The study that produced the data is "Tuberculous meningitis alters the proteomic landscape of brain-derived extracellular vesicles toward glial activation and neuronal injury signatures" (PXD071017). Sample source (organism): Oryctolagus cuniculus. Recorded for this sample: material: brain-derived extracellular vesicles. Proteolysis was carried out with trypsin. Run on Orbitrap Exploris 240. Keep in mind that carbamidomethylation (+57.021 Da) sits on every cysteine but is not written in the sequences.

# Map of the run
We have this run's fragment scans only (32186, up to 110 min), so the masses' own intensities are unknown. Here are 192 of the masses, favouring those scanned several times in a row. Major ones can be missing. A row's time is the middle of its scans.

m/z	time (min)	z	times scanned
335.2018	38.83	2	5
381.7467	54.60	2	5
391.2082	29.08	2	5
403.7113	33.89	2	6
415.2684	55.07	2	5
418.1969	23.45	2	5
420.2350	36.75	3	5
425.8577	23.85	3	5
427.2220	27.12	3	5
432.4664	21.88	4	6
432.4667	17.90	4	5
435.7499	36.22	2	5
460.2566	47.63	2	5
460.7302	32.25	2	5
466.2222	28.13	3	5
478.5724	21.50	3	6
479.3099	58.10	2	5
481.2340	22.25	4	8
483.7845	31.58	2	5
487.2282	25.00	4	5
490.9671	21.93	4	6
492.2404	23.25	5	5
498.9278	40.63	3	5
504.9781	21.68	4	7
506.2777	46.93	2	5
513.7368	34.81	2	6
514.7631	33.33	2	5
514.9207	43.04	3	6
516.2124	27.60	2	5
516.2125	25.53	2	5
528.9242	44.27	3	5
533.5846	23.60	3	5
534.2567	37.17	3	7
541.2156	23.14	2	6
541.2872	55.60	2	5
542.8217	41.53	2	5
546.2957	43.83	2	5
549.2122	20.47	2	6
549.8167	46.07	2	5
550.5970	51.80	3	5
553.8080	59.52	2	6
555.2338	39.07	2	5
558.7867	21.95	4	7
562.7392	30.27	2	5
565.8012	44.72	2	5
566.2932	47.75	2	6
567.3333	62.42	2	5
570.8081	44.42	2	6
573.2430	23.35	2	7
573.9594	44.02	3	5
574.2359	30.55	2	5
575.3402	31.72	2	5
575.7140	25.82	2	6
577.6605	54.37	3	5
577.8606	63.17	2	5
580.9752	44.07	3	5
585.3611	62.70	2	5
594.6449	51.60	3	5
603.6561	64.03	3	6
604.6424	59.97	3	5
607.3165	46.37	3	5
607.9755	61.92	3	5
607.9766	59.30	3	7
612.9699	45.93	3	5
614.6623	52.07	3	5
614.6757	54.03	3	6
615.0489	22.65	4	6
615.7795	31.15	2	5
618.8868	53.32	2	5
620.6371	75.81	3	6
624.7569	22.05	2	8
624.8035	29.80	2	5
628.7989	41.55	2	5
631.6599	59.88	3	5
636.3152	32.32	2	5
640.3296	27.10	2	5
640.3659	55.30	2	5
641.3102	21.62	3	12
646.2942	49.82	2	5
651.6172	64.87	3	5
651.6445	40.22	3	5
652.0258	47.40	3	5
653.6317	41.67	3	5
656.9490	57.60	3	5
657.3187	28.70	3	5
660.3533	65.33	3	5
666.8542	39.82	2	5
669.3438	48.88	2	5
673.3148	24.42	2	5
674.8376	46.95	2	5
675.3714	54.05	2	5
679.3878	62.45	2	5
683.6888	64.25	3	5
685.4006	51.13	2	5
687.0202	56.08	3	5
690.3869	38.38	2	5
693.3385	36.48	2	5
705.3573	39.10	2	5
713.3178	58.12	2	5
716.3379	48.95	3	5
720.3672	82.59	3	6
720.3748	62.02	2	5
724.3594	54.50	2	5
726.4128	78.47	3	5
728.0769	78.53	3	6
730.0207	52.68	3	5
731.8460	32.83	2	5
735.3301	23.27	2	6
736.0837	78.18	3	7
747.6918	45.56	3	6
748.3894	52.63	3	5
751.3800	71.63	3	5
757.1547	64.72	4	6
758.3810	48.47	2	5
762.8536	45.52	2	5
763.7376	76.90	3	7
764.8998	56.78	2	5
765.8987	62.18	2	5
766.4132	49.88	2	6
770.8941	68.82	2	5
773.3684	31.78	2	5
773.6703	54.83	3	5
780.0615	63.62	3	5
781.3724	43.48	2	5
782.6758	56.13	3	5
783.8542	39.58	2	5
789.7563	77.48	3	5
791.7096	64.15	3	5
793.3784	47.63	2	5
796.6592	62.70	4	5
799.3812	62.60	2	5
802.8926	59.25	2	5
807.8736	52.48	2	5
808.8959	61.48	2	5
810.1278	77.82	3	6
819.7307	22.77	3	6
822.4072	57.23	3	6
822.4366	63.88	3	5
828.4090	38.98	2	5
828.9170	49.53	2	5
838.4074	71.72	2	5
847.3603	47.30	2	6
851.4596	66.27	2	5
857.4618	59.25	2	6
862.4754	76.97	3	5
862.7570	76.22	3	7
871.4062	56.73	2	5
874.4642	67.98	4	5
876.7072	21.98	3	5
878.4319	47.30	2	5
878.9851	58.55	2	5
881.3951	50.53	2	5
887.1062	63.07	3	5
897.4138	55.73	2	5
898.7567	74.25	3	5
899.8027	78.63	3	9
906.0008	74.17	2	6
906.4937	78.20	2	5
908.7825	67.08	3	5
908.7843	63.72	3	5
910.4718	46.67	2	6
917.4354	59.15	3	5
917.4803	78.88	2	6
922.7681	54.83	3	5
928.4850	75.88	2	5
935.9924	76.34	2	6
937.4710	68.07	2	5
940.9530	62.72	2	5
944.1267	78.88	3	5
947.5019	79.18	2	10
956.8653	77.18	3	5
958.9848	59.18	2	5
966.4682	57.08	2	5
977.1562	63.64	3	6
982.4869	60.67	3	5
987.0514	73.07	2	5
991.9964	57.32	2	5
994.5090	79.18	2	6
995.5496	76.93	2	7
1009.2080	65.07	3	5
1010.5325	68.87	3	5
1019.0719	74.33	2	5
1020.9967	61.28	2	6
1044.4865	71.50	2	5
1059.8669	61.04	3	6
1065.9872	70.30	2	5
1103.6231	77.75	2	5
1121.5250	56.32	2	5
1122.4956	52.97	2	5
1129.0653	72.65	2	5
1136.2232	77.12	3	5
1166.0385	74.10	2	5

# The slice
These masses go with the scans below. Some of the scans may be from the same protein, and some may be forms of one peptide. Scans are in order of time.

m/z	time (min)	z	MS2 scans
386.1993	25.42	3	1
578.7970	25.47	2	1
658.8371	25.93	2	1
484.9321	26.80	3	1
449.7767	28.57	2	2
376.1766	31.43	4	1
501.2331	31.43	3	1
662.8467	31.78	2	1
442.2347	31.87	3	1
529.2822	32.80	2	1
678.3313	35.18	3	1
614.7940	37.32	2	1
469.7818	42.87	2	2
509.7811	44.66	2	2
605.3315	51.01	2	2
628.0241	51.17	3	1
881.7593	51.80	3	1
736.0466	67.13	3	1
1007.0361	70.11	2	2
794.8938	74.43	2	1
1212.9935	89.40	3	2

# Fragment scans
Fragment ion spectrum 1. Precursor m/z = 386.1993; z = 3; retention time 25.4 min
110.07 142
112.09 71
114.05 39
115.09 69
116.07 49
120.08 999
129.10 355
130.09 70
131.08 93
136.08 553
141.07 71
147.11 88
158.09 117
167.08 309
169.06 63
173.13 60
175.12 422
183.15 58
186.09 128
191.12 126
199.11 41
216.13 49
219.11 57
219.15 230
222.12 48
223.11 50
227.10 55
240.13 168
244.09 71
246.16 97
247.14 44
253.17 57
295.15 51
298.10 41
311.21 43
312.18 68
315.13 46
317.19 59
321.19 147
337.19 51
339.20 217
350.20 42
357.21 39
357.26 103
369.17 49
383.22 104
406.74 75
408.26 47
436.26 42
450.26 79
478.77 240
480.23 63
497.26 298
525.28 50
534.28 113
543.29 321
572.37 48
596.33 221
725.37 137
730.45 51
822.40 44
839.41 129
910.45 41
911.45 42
Marked peaks: 175.12 is y1 +R | 312.18 is y2 +H | 383.22 is y3 +A | 497.26 is y4 +N | 596.33 is y5 +V | 725.37 is y6 +E | 839.41 is y7 +N | 910.45 is y8 +A | 247.14 is b2 +VF | 158.09 is y1-NH3 | 295.15 is y2-NH3 | 480.23 is y4-NH3 | 219.15 is a2 | 315.13 is internal-ANE | 110.07 is imm. H | 112.09 is imm. R-NH3 | 120.08 is imm. F | 911.45 is y8 iso1
Peptide: VFANEVNAHR (prob. 0.99)
From: Actin cross-linking family 7 (MACF1, A0A5F9DUI0)

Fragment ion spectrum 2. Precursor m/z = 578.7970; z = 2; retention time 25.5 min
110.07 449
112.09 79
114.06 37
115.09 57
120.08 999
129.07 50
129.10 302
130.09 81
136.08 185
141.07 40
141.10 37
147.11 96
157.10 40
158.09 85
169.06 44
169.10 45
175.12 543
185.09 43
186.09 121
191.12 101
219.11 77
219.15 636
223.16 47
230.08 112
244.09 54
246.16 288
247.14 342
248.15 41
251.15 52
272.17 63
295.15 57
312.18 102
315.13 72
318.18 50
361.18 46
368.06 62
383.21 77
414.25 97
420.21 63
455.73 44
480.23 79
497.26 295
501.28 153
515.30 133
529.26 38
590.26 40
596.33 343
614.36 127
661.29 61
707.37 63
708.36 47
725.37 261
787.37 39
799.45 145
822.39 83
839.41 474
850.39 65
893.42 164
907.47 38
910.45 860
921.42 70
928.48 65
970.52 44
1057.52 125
Same neutral mass as scan 1, in a different charge state and at about the same time. The peaks in common include that scan's y1, y2, y3, y4, y5, y6, y7 and y8.
Marked peaks: 175.12 is y1 +R | 312.18 is y2 +H | 383.21 is y3 +A | 497.26 is y4 +N | 596.33 is y5 +V | 725.37 is y6 +E | 839.41 is y7 +N | 420.21 is y7++ | 910.45 is y8 +A | 455.73 is y8++ | 1057.52 is y9 +F | 529.26 is y9++ | 247.14 is b2 +VF | 318.18 is b3 +A | 158.09 is y1-NH3 | 295.15 is y2-NH3 | 480.23 is y4-NH3 | 707.37 is y6-H2O | 822.39 is y7-NH3 | 893.42 is y8-NH3 | 219.15 is a2 | 186.09 is internal-AN | 191.12 is internal-FA-CO | 219.11 is internal-FA | 244.09 is internal-NE | 315.13 is internal-ANE | 110.07 is imm. H | 112.09 is imm. R-NH3 | 120.08 is imm. F
Peptide: VFANEVNAHR (prob. 0.99)
From: Actin cross-linking family 7 (MACF1, A0A5F9DUI0)

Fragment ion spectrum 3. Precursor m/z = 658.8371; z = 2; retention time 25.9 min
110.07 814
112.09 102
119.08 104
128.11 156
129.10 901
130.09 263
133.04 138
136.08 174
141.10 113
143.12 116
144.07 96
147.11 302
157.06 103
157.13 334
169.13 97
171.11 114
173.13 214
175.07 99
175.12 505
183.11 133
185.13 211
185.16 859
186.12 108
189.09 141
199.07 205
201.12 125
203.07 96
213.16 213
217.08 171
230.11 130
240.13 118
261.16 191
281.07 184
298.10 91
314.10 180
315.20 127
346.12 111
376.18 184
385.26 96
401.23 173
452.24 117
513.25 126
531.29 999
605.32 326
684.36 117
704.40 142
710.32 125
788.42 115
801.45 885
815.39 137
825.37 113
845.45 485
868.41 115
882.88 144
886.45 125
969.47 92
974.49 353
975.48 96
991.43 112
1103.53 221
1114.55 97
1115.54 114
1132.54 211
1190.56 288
Marked peaks: 147.11 is y1 +K | 605.32 is y6 | 704.40 is y7 +V | 801.45 is y8 +P | 401.23 is y8++ | 1132.54 is y11 +N[Deamidated]SE | 185.13 is b2 +LA | 129.10 is y1-H2O | 130.09 is y1-NH3 | 201.12 is y2-NH3 | 1114.55 is y11-H2O | 1115.54 is y11-NH3 | 157.13 is a2
Peptide: LAN[Deamidated]SEPVGTQTAK (prob. 0.80)
From: Actin cross-linking family 7 (MACF1, A0A5F9DUI0), if the peptide is right

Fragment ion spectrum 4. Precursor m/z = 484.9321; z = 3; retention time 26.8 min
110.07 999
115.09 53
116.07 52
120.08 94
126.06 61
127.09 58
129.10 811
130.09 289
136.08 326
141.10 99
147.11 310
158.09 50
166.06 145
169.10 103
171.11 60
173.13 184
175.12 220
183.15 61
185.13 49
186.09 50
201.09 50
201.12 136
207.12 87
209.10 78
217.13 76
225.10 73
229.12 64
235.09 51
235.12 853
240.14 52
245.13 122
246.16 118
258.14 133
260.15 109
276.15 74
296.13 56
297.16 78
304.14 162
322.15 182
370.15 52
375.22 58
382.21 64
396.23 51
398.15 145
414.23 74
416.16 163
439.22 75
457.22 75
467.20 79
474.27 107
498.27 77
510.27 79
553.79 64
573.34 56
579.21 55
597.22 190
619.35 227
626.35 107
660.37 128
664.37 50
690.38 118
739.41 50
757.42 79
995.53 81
Marked peaks: 147.11 is y1 +K | 276.15 is y2 +E | 375.22 is y3 +V | 619.35 is y5 +PF | 690.38 is y6 +A | 414.23 is y7++ +H | 995.53 is y9 +PA | 498.27 is y9++ | 626.35 is b6 | 382.21 is b7++ +H | 129.10 is y1-H2O | 130.09 is y1-NH3 | 258.14 is y2-H2O | 553.79 is y10-H2O++ | 110.07 is imm. H | 120.08 is imm. F
Peptide: KTVEPAHAPFVEK (prob. 0.99)
From: Actin cross-linking family 7 (MACF1, A0A5F9DUI0)

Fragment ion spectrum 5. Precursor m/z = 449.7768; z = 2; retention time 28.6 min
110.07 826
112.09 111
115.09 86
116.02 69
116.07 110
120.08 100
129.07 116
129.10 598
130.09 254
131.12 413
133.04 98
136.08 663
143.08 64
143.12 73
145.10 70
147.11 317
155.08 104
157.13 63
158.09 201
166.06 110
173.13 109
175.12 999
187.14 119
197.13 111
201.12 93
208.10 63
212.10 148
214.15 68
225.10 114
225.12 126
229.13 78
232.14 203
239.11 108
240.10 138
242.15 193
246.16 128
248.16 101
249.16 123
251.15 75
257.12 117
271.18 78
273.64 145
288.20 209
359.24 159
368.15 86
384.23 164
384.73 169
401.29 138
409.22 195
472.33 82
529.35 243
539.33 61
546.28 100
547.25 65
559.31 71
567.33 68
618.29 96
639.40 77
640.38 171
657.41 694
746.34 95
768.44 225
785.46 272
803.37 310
Marked peaks: 175.12 is y1 +R | 288.20 is y2 +I | 401.29 is y3 +I | 529.35 is y4 +Q | 657.41 is y5 +Q | 785.46 is y6 +Q | 242.15 is b2 +IQ | 158.09 is y1-NH3 | 271.18 is y2-NH3 | 640.38 is y5-NH3 | 768.44 is y6-NH3 | 225.12 is b2-NH3 | 214.15 is a2 | 112.09 is imm. R-NH3
Peptide: IQQQIIR (prob. 0.95)
From: Actin cross-linking family 7 (MACF1, A0A5F9DUI0)

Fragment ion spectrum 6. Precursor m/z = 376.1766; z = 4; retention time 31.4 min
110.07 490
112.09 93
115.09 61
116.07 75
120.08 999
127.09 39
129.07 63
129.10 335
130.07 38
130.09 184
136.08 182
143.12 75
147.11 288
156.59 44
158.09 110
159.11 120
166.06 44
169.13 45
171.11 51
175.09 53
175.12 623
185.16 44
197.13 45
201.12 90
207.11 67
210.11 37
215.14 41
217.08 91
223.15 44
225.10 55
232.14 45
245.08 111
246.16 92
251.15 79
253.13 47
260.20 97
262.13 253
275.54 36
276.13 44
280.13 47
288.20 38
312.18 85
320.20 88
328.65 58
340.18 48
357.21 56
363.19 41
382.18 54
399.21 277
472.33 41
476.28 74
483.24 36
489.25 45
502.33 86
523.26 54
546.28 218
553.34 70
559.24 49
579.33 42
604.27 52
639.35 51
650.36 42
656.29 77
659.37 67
Marked peaks: 175.12 is y1 +R | 312.18 is y2 +H | 156.59 is y2++ | 399.21 is y3 +S | 546.28 is y4 +F | 659.37 is y5 +L | 158.09 is y1-NH3 | 382.18 is y3-NH3 | 217.08 is internal-DE-CO | 225.10 is internal-SH | 245.08 is internal-DE | 110.07 is imm. H | 112.09 is imm. R-NH3 | 120.08 is imm. F
Peptide: HKDSMDELFSHR (prob. 0.90)
From: Actin cross-linking family 7 (MACF1, A0A5F9DUI0)

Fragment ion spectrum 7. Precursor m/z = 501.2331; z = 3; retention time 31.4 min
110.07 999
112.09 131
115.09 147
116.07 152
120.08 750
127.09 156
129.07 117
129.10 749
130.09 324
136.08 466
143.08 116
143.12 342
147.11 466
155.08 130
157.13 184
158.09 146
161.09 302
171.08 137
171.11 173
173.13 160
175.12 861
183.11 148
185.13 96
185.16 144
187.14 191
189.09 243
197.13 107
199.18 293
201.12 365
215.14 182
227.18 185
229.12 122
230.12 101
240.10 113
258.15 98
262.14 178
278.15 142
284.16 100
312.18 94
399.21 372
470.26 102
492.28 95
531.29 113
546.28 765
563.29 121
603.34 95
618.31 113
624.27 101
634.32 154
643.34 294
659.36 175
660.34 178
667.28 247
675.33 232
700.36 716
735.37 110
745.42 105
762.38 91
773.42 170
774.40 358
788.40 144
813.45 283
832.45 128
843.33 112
The same neutral mass as scan 6, in a different charge state and at about the same time. Shared peaks include that scan's y1, y2, y3, y4 and y5.
Marked peaks: 175.12 is y1 +R | 312.18 is y2 +H | 399.21 is y3 +S | 546.28 is y4 +F | 659.36 is y5 +L | 788.40 is y6 +E | 843.33 is b7 | 158.09 is y1-NH3 | 110.07 is imm. H | 112.09 is imm. R-NH3 | 120.08 is imm. F
Peptide: HKDSMDELFSHR (prob. 0.98)
From: Actin cross-linking family 7 (MACF1, A0A5F9DUI0)
Another precursor seems to contribute: AAHSEGNVTAGLDMK, 3+, precursor 500.91. Ions: 143.08 is b2 | 147.11 is y1 | 278.15 is y2 | 563.29 is y5 | 634.32 is y6 | 667.28 is b7 | 735.37 is y7

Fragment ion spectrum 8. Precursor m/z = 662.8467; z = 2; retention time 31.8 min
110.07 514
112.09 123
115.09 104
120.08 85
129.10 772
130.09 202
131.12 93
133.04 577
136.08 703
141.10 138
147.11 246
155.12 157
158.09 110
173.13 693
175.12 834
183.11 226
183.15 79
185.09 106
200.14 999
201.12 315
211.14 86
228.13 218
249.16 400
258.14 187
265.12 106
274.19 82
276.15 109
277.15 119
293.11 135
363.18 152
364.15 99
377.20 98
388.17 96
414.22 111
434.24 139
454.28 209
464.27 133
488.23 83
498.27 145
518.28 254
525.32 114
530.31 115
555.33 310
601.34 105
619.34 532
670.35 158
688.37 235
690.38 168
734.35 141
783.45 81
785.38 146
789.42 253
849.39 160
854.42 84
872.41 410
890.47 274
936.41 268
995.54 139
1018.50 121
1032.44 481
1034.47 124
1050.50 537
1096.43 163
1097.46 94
Relative to scan 4, the neutral mass is about 128.10 Da lighter. The peaks in common include that scan's y1, y2, y5, y6, y7++, y9 and y9++.
Marked peaks: 147.11 is y1 +K | 276.15 is y2 +E | 619.34 is y5 +PFV | 690.38 is y6 +A | 414.22 is y7++ +H | 995.54 is y9 +PA | 498.27 is y9++ | 201.12 is b2 +TV | 129.10 is y1-H2O | 130.09 is y1-NH3 | 258.14 is y2-H2O | 601.34 is y5-H2O | 183.11 is b2-H2O | 785.38 is b8-H2O | 173.13 is a2 | 377.20 is internal-PAHA | 110.07 is imm. H | 120.08 is imm. F
Peptide: TVEPAHAPFVEK (prob. 0.99)
From: Actin cross-linking family 7 (MACF1, A0A5F9DUI0)
Another precursor seems to contribute: NLCSDDTPM[Oxidation]VR, 2+, precursor 662.29. Ions: 175.12 is y1 | 228.13 is b2 | 274.19 is y2 | 388.17 is b3 | 518.28 is y4 | 734.35 is y6 | 936.41 is y8 | 1096.43 is y9

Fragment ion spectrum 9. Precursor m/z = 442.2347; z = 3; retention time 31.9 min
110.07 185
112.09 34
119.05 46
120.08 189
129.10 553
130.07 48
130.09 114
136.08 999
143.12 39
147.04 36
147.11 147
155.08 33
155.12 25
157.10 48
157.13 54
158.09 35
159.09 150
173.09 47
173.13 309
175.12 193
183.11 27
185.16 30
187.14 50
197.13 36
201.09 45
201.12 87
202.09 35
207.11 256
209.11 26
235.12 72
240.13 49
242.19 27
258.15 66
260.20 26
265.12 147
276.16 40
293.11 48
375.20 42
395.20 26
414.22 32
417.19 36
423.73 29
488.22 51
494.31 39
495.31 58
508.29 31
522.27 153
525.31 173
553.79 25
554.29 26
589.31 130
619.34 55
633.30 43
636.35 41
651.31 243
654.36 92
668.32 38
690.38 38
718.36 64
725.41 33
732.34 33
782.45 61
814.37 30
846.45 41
The same neutral mass as scan 8, at another charge and at about the same time. The peaks in common include that scan's b2, y1, y5, y6 and y7++.
Marked peaks: 147.11 is y1 +K | 619.34 is y5 | 690.38 is y6 +A | 414.22 is y7++ +H | 201.12 is b2 +TV | 129.10 is y1-H2O | 130.09 is y1-NH3 | 258.15 is y2-H2O | 553.79 is y10-H2O++ | 183.11 is b2-H2O | 173.13 is a2 | 110.07 is imm. H | 120.08 is imm. F | 554.29 is y10-H2O++ iso1
Peptide: TVEPAHAPFVEK (prob. 0.90)
From: Actin cross-linking family 7 (MACF1, A0A5F9DUI0)
Another precursor seems to contribute: AYEFAER, 2+, precursor 443.21. Ions: 175.12 is y1 | 375.20 is y3 | 522.27 is y4 | 651.31 is y5 | 814.37 is y6

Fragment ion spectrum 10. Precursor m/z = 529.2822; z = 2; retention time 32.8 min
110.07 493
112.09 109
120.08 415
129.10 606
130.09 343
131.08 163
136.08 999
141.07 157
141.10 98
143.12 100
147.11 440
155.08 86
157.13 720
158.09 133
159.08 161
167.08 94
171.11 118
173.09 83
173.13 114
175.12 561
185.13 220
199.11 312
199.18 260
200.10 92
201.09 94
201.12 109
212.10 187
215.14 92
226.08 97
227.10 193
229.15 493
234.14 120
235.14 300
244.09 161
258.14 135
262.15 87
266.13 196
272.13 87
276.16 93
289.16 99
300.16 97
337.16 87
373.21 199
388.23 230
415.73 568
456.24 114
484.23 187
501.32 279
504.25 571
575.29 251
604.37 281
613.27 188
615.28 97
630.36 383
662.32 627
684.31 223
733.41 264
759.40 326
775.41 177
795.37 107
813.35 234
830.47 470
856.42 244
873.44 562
Marked peaks: 175.12 is y1 +R | 289.16 is y2 +N | 388.23 is y3 +V | 501.32 is y4 +I | 630.36 is y5 +E | 759.40 is y6 +E | 873.44 is y7 +N | 185.13 is b2 +AL | 158.09 is y1-NH3 | 272.13 is y2-NH3 | 856.42 is y7-NH3 | 157.13 is a2 | 456.24 is internal-EIVN | 112.09 is imm. R-NH3
Peptide: ALNEEIVNR (prob. 0.90)
From: Actin cross-linking family 7 (MACF1, A0A5F9DUI0)
Another precursor seems to contribute: HQAFEAELSANQSR, 3+, precursor 529.92. Ions: 266.13 is b2 | 484.23 is b4 | 504.25 is y4 | 575.29 is y5 | 662.32 is y6 | 684.31 is b6 | 775.41 is y7 | 813.35 is b7

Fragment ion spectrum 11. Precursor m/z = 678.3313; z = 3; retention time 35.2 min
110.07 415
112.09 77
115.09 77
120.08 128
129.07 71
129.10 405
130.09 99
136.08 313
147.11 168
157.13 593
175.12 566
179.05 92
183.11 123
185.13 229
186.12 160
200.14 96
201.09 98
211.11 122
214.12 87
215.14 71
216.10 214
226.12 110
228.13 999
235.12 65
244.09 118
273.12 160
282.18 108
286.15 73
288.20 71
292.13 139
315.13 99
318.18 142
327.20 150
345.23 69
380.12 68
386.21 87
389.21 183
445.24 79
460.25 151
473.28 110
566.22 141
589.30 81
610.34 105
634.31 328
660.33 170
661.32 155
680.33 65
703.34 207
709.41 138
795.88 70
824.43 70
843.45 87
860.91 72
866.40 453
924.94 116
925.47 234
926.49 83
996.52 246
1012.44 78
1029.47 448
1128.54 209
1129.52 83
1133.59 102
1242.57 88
Marked peaks: 175.12 is y1 +R | 345.23 is y3 +AV | 473.28 is y4 +Q | 610.34 is y5 +H | 709.41 is y6 +V | 824.43 is y7 +D | 925.47 is y8 +T | 996.52 is y9 +A | 1133.59 is y10 +H | 795.88 is y14++ | 924.94 is y16++ +EE | 185.13 is b2 +AL | 680.33 is y12-NH3++ | 157.13 is a2 | 110.07 is imm. H | 112.09 is imm. R-NH3
Peptide: ALEEDVENHATDVHQAVR (prob. 0.99)
From: Actin cross-linking family 7 (MACF1, A0A5F9DUI0)
Another precursor seems to contribute: INVYYNEAAGNK, 2+, precursor 678.33. Ions: 147.11 is y1 | 228.13 is b2 | 318.18 is y3 | 327.20 is b3 | 389.21 is y4 | 460.25 is y5 | 589.30 is y6 | 703.34 is y7 | 866.40 is y8 | 1029.47 is y9 | 1128.54 is y10 | 1242.57 is y11

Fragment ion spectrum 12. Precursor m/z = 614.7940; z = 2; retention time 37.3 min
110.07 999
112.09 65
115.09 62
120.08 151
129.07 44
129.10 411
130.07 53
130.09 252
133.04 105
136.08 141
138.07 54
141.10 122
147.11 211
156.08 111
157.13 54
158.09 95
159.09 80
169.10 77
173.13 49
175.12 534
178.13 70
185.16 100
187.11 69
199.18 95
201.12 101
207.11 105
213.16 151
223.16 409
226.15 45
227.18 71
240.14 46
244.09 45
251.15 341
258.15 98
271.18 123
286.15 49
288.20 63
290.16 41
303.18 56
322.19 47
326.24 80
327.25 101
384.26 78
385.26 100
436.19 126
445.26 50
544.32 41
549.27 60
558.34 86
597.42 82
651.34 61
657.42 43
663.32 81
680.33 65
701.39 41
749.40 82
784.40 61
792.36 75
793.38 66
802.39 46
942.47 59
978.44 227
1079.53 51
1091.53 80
Marked peaks: 147.11 is y1 +K | 436.19 is y3 +CE | 549.27 is y4 +L | 663.32 is y5 +N | 792.36 is y6 +E | 978.44 is y7 +W | 1091.53 is y8 +L | 251.15 is b2 +HL | 680.33 is b5 +WEN | 129.10 is y1-H2O | 130.09 is y1-NH3 | 258.15 is y2-H2O | 223.16 is a2 | 244.09 is internal-EN | 110.07 is imm. H | 133.04 is imm. C(cam) | 159.09 is imm. W
Peptide: HLWENLCEK (prob. 0.99)
From: Actin cross-linking family 7 (MACF1, A0A5F9DUI0)

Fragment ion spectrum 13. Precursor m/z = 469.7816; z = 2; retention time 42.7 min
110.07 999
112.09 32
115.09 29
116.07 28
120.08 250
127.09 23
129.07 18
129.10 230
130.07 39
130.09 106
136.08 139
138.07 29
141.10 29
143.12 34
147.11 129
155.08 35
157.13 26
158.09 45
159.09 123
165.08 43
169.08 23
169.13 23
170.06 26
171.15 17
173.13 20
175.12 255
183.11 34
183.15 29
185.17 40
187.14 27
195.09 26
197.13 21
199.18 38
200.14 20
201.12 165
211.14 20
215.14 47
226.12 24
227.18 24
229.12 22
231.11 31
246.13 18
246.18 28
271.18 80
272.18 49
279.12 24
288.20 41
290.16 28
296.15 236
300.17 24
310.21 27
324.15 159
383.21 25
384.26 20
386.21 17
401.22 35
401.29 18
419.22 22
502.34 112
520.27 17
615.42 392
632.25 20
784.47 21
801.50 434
Marked peaks: 175.12 is y1 +R | 288.20 is y2 +I | 401.29 is y3 +I | 502.34 is y4 +T | 615.42 is y5 +I | 801.50 is y6 +W | 324.15 is b2 +HW | 158.09 is y1-NH3 | 271.18 is y2-NH3 | 384.26 is y3-NH3 | 784.47 is y6-NH3 | 419.22 is b3-H2O | 520.27 is b4-H2O | 296.15 is a2 | 187.14 is internal-IT-CO | 197.13 is internal-IT-H2O | 199.18 is internal-II-CO | 215.14 is internal-IT | 227.18 is internal-II | 272.18 is internal-WI-CO | 300.17 is internal-WI | 383.21 is internal-WIT-H2O | 401.22 is internal-WIT | 110.07 is imm. H | 112.09 is imm. R-NH3 | 159.09 is imm. W
Peptide: HWITIIR (prob. 0.99)
From: Actin cross-linking family 7 (MACF1, A0A5F9DUI0)

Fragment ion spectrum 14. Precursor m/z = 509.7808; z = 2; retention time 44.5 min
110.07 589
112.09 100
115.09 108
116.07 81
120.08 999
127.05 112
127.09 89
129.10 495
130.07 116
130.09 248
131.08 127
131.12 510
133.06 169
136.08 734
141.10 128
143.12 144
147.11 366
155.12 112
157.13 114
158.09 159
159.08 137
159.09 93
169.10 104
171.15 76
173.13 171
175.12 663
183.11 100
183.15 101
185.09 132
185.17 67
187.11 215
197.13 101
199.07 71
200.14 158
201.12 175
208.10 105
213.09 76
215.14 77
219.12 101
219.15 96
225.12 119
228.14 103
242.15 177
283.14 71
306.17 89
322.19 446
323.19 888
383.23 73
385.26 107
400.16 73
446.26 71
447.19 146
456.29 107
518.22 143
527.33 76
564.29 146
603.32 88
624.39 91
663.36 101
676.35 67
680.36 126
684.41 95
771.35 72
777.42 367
Marked peaks: 147.11 is y1 +K | 446.26 is y4 +DAL | 680.36 is y6 +SF | 777.42 is y7 +P | 242.15 is b2 +LQ | 129.10 is y1-H2O | 130.09 is y1-NH3 | 225.12 is b2-NH3 | 447.19 is internal-PSFD | 518.22 is internal-PSFDA | 120.08 is imm. F
Peptide: LQPSFDALK (prob. 0.99)
From: Actin cross-linking family 7 (MACF1, A0A5F9DUI0)

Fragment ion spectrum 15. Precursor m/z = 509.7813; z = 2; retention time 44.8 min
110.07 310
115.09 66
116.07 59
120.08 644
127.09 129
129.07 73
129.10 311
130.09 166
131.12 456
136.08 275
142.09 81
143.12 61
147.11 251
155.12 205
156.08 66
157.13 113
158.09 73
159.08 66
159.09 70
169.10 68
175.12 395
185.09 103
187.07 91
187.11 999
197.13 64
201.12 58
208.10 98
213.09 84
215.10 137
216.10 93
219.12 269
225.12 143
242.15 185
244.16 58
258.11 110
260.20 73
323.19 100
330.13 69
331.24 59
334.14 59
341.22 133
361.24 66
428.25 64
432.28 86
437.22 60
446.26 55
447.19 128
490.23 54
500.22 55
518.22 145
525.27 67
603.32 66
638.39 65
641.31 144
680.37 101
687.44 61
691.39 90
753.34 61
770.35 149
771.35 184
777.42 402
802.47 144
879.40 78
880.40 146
Same precursor as scan 14 and at about the same time. Recurring here: that scan's b2, y1, y4, y6 and y7.
Marked peaks: 147.11 is y1 +K | 260.20 is y2 +L | 331.24 is y3 +A | 446.26 is y4 +D | 680.37 is y6 +SF | 777.42 is y7 +P | 242.15 is b2 +LQ | 129.10 is y1-H2O | 130.09 is y1-NH3 | 428.25 is y4-H2O | 225.12 is b2-NH3 | 334.14 is internal-FDA | 447.19 is internal-PSFD | 518.22 is internal-PSFDA | 120.08 is imm. F
Peptide: LQPSFDALK (prob. 0.99)
From: Actin cross-linking family 7 (MACF1, A0A5F9DUI0)

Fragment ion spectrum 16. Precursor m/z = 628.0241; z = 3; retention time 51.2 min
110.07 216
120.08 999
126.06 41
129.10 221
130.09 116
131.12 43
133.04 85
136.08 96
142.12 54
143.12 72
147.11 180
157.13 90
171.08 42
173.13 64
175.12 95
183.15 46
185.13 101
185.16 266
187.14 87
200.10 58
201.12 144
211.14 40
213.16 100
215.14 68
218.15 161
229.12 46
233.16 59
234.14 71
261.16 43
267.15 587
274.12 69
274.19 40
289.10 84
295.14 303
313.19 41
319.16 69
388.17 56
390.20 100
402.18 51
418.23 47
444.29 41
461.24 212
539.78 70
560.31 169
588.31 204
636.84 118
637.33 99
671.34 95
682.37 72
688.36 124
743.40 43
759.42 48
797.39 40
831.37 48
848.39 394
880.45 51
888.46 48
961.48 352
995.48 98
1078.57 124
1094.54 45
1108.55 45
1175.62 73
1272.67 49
Marked peaks: 175.12 is y1 +R | 682.37 is y5 | 797.39 is y6 +D | 1078.57 is y9 +PAI | 539.78 is y9++ | 1175.62 is y10 +P | 588.31 is y10++ | 1272.67 is y11 +P | 636.84 is y11++ | 185.13 is b2 +AL | 390.20 is y6-H2O++ | 157.13 is a2 | 110.07 is imm. H
Peptide: ALIAQLPPPAIDHEQLR (prob. 0.90)
From: Actin cross-linking family 7 (MACF1, A0A5F9DUI0)
Another precursor seems to contribute: LVTSIGDVVNHDPIVGDK, 3+, precursor 626.67. Ions: 147.11 is y1 | 213.16 is b2 | 319.16 is y3 | 418.23 is y4 | 743.40 is y7 | 880.45 is y8

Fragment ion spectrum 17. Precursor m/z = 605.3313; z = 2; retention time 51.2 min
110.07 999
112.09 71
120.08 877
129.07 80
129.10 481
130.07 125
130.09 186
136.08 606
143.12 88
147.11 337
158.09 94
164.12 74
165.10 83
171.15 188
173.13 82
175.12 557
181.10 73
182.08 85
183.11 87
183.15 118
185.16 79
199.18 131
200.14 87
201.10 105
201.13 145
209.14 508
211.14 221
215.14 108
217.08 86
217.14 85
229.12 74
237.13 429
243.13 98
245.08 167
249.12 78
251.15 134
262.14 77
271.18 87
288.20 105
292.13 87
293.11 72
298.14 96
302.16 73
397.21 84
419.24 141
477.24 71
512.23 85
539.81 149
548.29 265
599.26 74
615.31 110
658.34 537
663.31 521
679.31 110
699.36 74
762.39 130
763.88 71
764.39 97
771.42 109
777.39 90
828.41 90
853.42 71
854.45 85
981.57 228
Marked peaks: 147.11 is y1 +K | 262.14 is y2 +D | 658.34 is y6 | 771.42 is y7 +I | 981.57 is y9 +PL | 539.81 is y10++ +P | 129.10 is y1-H2O | 130.09 is y1-NH3 | 201.10 is a2
Peptide: MPPLIPAEVDK (prob. 0.90)
From: Actin cross-linking family 7 (MACF1, A0A5F9DUI0)

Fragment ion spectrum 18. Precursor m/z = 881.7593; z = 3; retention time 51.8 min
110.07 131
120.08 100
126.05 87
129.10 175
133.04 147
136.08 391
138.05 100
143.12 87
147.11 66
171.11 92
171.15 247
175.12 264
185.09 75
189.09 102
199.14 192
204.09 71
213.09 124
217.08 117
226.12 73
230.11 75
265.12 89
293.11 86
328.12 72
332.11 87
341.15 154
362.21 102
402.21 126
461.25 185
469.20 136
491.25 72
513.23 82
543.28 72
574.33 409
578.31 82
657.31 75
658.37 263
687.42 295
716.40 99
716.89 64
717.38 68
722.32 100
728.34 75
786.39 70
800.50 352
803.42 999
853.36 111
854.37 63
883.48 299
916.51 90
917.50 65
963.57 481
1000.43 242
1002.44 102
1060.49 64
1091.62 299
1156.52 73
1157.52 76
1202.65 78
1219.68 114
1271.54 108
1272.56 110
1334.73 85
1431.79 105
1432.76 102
Marked peaks: 175.12 is y1 +R | 578.31 is y4 +FQQ | 803.42 is y6 +PQ | 402.21 is y6++ | 916.51 is y7 +I | 171.11 is b2 +AV | 657.31 is b6 | 728.34 is b7 +A | 786.39 is y6-NH3 | 143.12 is a2 | 230.11 is internal-AAS | 513.23 is internal-PTGEQ | 120.08 is imm. F
Peptide: AVEDELAASGGQSPTGEQIPQFQQR (prob. 0.90)
From: Actin cross-linking family 7 (MACF1, A0A5F9DUI0)

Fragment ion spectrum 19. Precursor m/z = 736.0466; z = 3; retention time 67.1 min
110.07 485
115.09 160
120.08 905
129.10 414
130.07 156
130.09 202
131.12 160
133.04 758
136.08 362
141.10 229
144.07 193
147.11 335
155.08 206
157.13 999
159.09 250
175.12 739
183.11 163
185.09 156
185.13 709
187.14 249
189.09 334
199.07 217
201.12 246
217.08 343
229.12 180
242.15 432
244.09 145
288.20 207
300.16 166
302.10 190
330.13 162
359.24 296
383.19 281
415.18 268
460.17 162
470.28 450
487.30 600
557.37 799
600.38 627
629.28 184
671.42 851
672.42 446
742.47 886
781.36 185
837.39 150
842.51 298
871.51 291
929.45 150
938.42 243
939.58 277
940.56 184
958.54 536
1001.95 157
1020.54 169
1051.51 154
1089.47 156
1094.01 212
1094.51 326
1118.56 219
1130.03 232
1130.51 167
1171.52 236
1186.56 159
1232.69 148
Marked peaks: 147.11 is y1 +K | 187.14 is y3++ +II | 557.37 is y5 +PS | 842.51 is y8 +GID | 470.28 is y9++ +P | 217.08 is b2 +DT | 460.17 is b4 +QD | 938.42 is b8 | 1051.51 is b9 +L | 129.10 is y1-H2O | 130.09 is y1-NH3 | 199.07 is b2-H2O | 189.09 is a2 | 383.19 is internal-PGID | 110.07 is imm. H
Peptide: DTQDIIHDLESPGIDPSIIK (prob. 0.90)
From: Actin cross-linking family 7 (MACF1, A0A5F9DUI0)
Another precursor seems to contribute: LADDVDLEQVANETHGHVGADLAALCSEAALQAIR, 5+, precursor 735.37. Ions: 175.12 is y1 | 185.13 is b2 | 288.20 is y2 | 359.24 is y3 | 415.18 is b4 | 487.30 is y4 | 600.38 is y5 | 629.28 is b6 | 671.42 is y6 | 958.54 is y9 | 1118.56 is y10

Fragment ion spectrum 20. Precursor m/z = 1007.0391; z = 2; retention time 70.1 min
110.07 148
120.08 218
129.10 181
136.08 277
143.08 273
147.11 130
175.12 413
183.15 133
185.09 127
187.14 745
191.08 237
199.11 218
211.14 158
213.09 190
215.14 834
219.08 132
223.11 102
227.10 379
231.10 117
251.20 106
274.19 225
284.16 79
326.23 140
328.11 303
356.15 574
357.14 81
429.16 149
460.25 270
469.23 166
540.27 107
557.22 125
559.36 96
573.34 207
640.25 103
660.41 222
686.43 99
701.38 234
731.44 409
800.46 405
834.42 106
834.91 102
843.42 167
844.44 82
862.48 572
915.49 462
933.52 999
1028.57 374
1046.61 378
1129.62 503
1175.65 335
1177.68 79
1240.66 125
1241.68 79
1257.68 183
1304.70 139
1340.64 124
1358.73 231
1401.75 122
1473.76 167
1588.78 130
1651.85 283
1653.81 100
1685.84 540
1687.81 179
Marked peaks: 175.12 is y1 +R | 274.19 is y2 +V | 573.34 is y5 +LGE | 686.43 is y6 +L | 800.46 is y7 +N | 915.49 is y8 +D | 1028.57 is y9 +L | 1129.62 is y10 +T | 1257.68 is y11 +Q | 1358.73 is y12 +T | 1473.76 is y13 +D | 1588.78 is y14 +D | 1685.84 is y15 +P | 843.42 is y15++ | 215.14 is b2 +TL | 1240.66 is y11-NH3 | 834.42 is y15-H2O++ | 834.91 is y15-NH3++ | 187.14 is a2 | 183.15 is internal-LP-CO | 185.09 is internal-PD-CO | 211.14 is internal-LP | 213.09 is internal-PD | 328.11 is internal-PDD | 429.16 is internal-PDDT | 557.22 is internal-PDDTQ
Peptide: TLLPDDTQTLDNLLGEVR (prob. 0.90)
From: Actin cross-linking family 7 (MACF1, A0A5F9DUI0)

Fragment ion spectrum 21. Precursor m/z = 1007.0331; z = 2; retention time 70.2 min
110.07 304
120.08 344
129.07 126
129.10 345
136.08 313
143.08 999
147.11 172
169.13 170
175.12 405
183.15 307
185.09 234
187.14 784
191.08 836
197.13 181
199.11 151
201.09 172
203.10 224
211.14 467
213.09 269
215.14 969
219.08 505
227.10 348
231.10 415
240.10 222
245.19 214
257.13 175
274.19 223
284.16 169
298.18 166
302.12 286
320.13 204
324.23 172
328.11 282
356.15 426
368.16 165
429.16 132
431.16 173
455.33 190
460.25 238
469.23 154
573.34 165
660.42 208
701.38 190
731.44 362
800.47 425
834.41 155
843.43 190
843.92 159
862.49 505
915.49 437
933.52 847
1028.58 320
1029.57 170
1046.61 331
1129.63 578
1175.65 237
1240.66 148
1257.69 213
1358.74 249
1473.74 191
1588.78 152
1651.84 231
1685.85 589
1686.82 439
Same precursor as scan 20 and at about the same time. Recurring here: scan 20's y9, y10, y11, y12, y13, y14, y15 and y15++.
Marked peaks: 175.12 is y1 +R | 274.19 is y2 +V | 460.25 is y4 +GE | 573.34 is y5 +L | 800.47 is y7 +NL | 915.49 is y8 +D | 1028.58 is y9 +L | 1129.63 is y10 +T | 1257.69 is y11 +Q | 1358.74 is y12 +T | 1473.74 is y13 +D | 1588.78 is y14 +D | 1685.85 is y15 +P | 843.43 is y15++ | 215.14 is b2 +TL | 1240.66 is y11-NH3 | 834.41 is y15-H2O++ | 197.13 is b2-H2O | 187.14 is a2 | 324.23 is internal-LLP | 328.11 is internal-PDD
Peptide: TLLPDDTQTLDNLLGEVR (prob. 0.99)
From: Actin cross-linking family 7 (MACF1, A0A5F9DUI0)

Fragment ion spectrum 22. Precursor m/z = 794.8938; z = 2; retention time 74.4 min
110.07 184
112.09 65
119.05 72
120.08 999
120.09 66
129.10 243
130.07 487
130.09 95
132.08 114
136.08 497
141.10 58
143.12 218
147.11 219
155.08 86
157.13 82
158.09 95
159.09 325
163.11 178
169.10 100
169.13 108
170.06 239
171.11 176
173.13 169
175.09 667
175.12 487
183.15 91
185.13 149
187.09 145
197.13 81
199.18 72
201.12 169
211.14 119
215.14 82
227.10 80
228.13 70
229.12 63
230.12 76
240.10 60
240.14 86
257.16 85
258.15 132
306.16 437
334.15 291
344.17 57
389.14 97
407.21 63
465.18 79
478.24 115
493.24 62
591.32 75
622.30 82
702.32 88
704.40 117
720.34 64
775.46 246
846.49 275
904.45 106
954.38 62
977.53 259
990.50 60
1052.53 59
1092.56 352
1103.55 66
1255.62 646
Marked peaks: 175.12 is y1 +R | 306.16 is y2 +M | 407.21 is y3 +T | 478.24 is y4 +A | 704.40 is y6 +LL | 775.46 is y7 +A | 846.49 is y8 +A | 977.53 is y9 +M | 1092.56 is y10 +D | 1255.62 is y11 +Y | 334.15 is b2 +FW | 158.09 is y1-NH3 | 157.13 is internal-AL-CO | 185.13 is internal-AL | 465.18 is internal-WYD | 112.09 is imm. R-NH3 | 120.08 is imm. F | 136.08 is imm. Y | 159.09 is imm. W
Peptide: FWYDMAALLATMR (prob. 0.90)
From: Actin cross-linking family 7 (MACF1, A0A5F9DUI0)

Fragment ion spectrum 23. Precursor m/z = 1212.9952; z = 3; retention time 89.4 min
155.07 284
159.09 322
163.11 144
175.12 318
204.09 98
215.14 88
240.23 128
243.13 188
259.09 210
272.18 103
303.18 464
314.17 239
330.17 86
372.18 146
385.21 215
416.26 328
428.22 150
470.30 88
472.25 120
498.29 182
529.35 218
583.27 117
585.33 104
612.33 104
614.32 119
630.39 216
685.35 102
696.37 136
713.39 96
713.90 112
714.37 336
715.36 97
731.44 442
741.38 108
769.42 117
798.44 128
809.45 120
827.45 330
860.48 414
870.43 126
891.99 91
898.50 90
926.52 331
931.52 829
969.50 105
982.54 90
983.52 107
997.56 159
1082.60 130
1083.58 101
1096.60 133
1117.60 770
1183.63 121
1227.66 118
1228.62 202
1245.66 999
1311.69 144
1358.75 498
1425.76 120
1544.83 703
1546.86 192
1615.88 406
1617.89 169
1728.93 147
Marked peaks: 175.12 is y1 +R | 303.18 is y2 +Q | 416.26 is y3 +I | 529.35 is y4 +L | 630.39 is y5 +T | 731.44 is y6 +T | 860.48 is y7 +E | 931.52 is y8 +A | 1117.60 is y9 +W | 1245.66 is y10 +Q | 1358.75 is y11 +I | 1544.83 is y12 +W | 1615.88 is y13 +A | 1728.93 is y14 +L | 243.13 is b2 +LE | 314.17 is b3 +A | 385.21 is b4 +A | 498.29 is b5 +L | 585.33 is b6 +S | 714.37 is b7 +E | 827.45 is b8 +L | 926.52 is b9 +V | 997.56 is b10 +A | 1311.69 is b13 +NAE | 1227.66 is y10-H2O | 1228.62 is y10-NH3 | 614.32 is y10-H2O++ | 1617.89 is y28-H2O++ | 696.37 is b7-H2O | 809.45 is b8-H2O | 215.14 is a2 | 470.30 is a5 | 259.09 is internal-EE | 330.17 is internal-LSE | 372.18 is internal-LEE | 159.09 is imm. W
Peptide: LEAALSELVANAELLEELLAWIQWAETTLIQR (prob. 0.99)
From: Actin cross-linking family 7 (MACF1, A0A5F9DUI0)

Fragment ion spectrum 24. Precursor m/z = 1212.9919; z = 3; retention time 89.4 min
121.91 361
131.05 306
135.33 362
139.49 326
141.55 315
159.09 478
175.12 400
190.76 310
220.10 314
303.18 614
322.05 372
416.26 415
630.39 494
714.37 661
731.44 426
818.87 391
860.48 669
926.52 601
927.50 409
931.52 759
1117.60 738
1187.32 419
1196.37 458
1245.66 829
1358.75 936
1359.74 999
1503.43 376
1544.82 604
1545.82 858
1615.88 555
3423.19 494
The same precursor as scan 23 and at about the same time. The peaks in common include that scan's y6, y7, y8, y9, y10, y11, y12 and y13.
Marked peaks: 175.12 is y1 +R | 303.18 is y2 +Q | 416.26 is y3 +I | 630.39 is y5 +TL | 731.44 is y6 +T | 860.48 is y7 +E | 931.52 is y8 +A | 1117.60 is y9 +W | 1245.66 is y10 +Q | 1358.75 is y11 +I | 1544.82 is y12 +W | 1615.88 is y13 +A | 714.37 is b7 | 926.52 is b9 +LV | 159.09 is imm. W | 1545.82 is y12 iso1
Peptide: LEAALSELVANAELLEELLAWIQWAETTLIQR (prob. 0.90)
From: Actin cross-linking family 7 (MACF1, A0A5F9DUI0)

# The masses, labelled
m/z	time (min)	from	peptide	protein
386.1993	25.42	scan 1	VFANEVNAHR	MACF1
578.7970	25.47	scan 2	VFANEVNAHR	MACF1
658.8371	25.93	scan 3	LAN[Deamidated]SEPVGTQTAK (uncertain)	MACF1, if the peptide is right
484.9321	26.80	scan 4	KTVEPAHAPFVEK	MACF1
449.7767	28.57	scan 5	IQQQIIR	MACF1
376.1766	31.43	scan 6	HKDSMDELFSHR	MACF1
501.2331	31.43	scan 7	HKDSMDELFSHR	MACF1
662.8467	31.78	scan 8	TVEPAHAPFVEK	MACF1
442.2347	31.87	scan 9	TVEPAHAPFVEK	MACF1
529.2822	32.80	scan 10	ALNEEIVNR	MACF1
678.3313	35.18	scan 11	ALEEDVENHATDVHQAVR	MACF1
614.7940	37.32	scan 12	HLWENLCEK	MACF1
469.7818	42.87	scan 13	HWITIIR	MACF1
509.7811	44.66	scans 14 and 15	LQPSFDALK	MACF1
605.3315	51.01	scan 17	MPPLIPAEVDK	MACF1
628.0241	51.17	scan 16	ALIAQLPPPAIDHEQLR	MACF1
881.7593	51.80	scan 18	AVEDELAASGGQSPTGEQIPQFQQR	MACF1
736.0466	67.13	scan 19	DTQDIIHDLESPGIDPSIIK	MACF1
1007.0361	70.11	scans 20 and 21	TLLPDDTQTLDNLLGEVR	MACF1
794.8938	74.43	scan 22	FWYDMAALLATMR	MACF1
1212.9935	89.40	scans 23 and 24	LEAALSELVANAELLEELLAWIQWAETTLIQR	MACF1

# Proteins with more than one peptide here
- Scans 1, 2, 4, 5, 6, 7, 8, 9, 10, 11, 12, 13, 14, 15, 16, 17, 18, 19, 20, 21, 22, 23 and 24: 17 peptides of Actin cross-linking family 7 (MACF1, A0A5F9DUI0). These scans cover residues 5511-5517, 5520-5537, 5629-5637, 5711-5735, 5855-5866, 5932-5948, 6044-6054, 6072-6080, 6137-6169, 6330-6338, 6615-6624, 6750-6767, 6973-6979, 6996-7027 and 7070-7082 of its 7577 residues. Scan 3 may belong here too.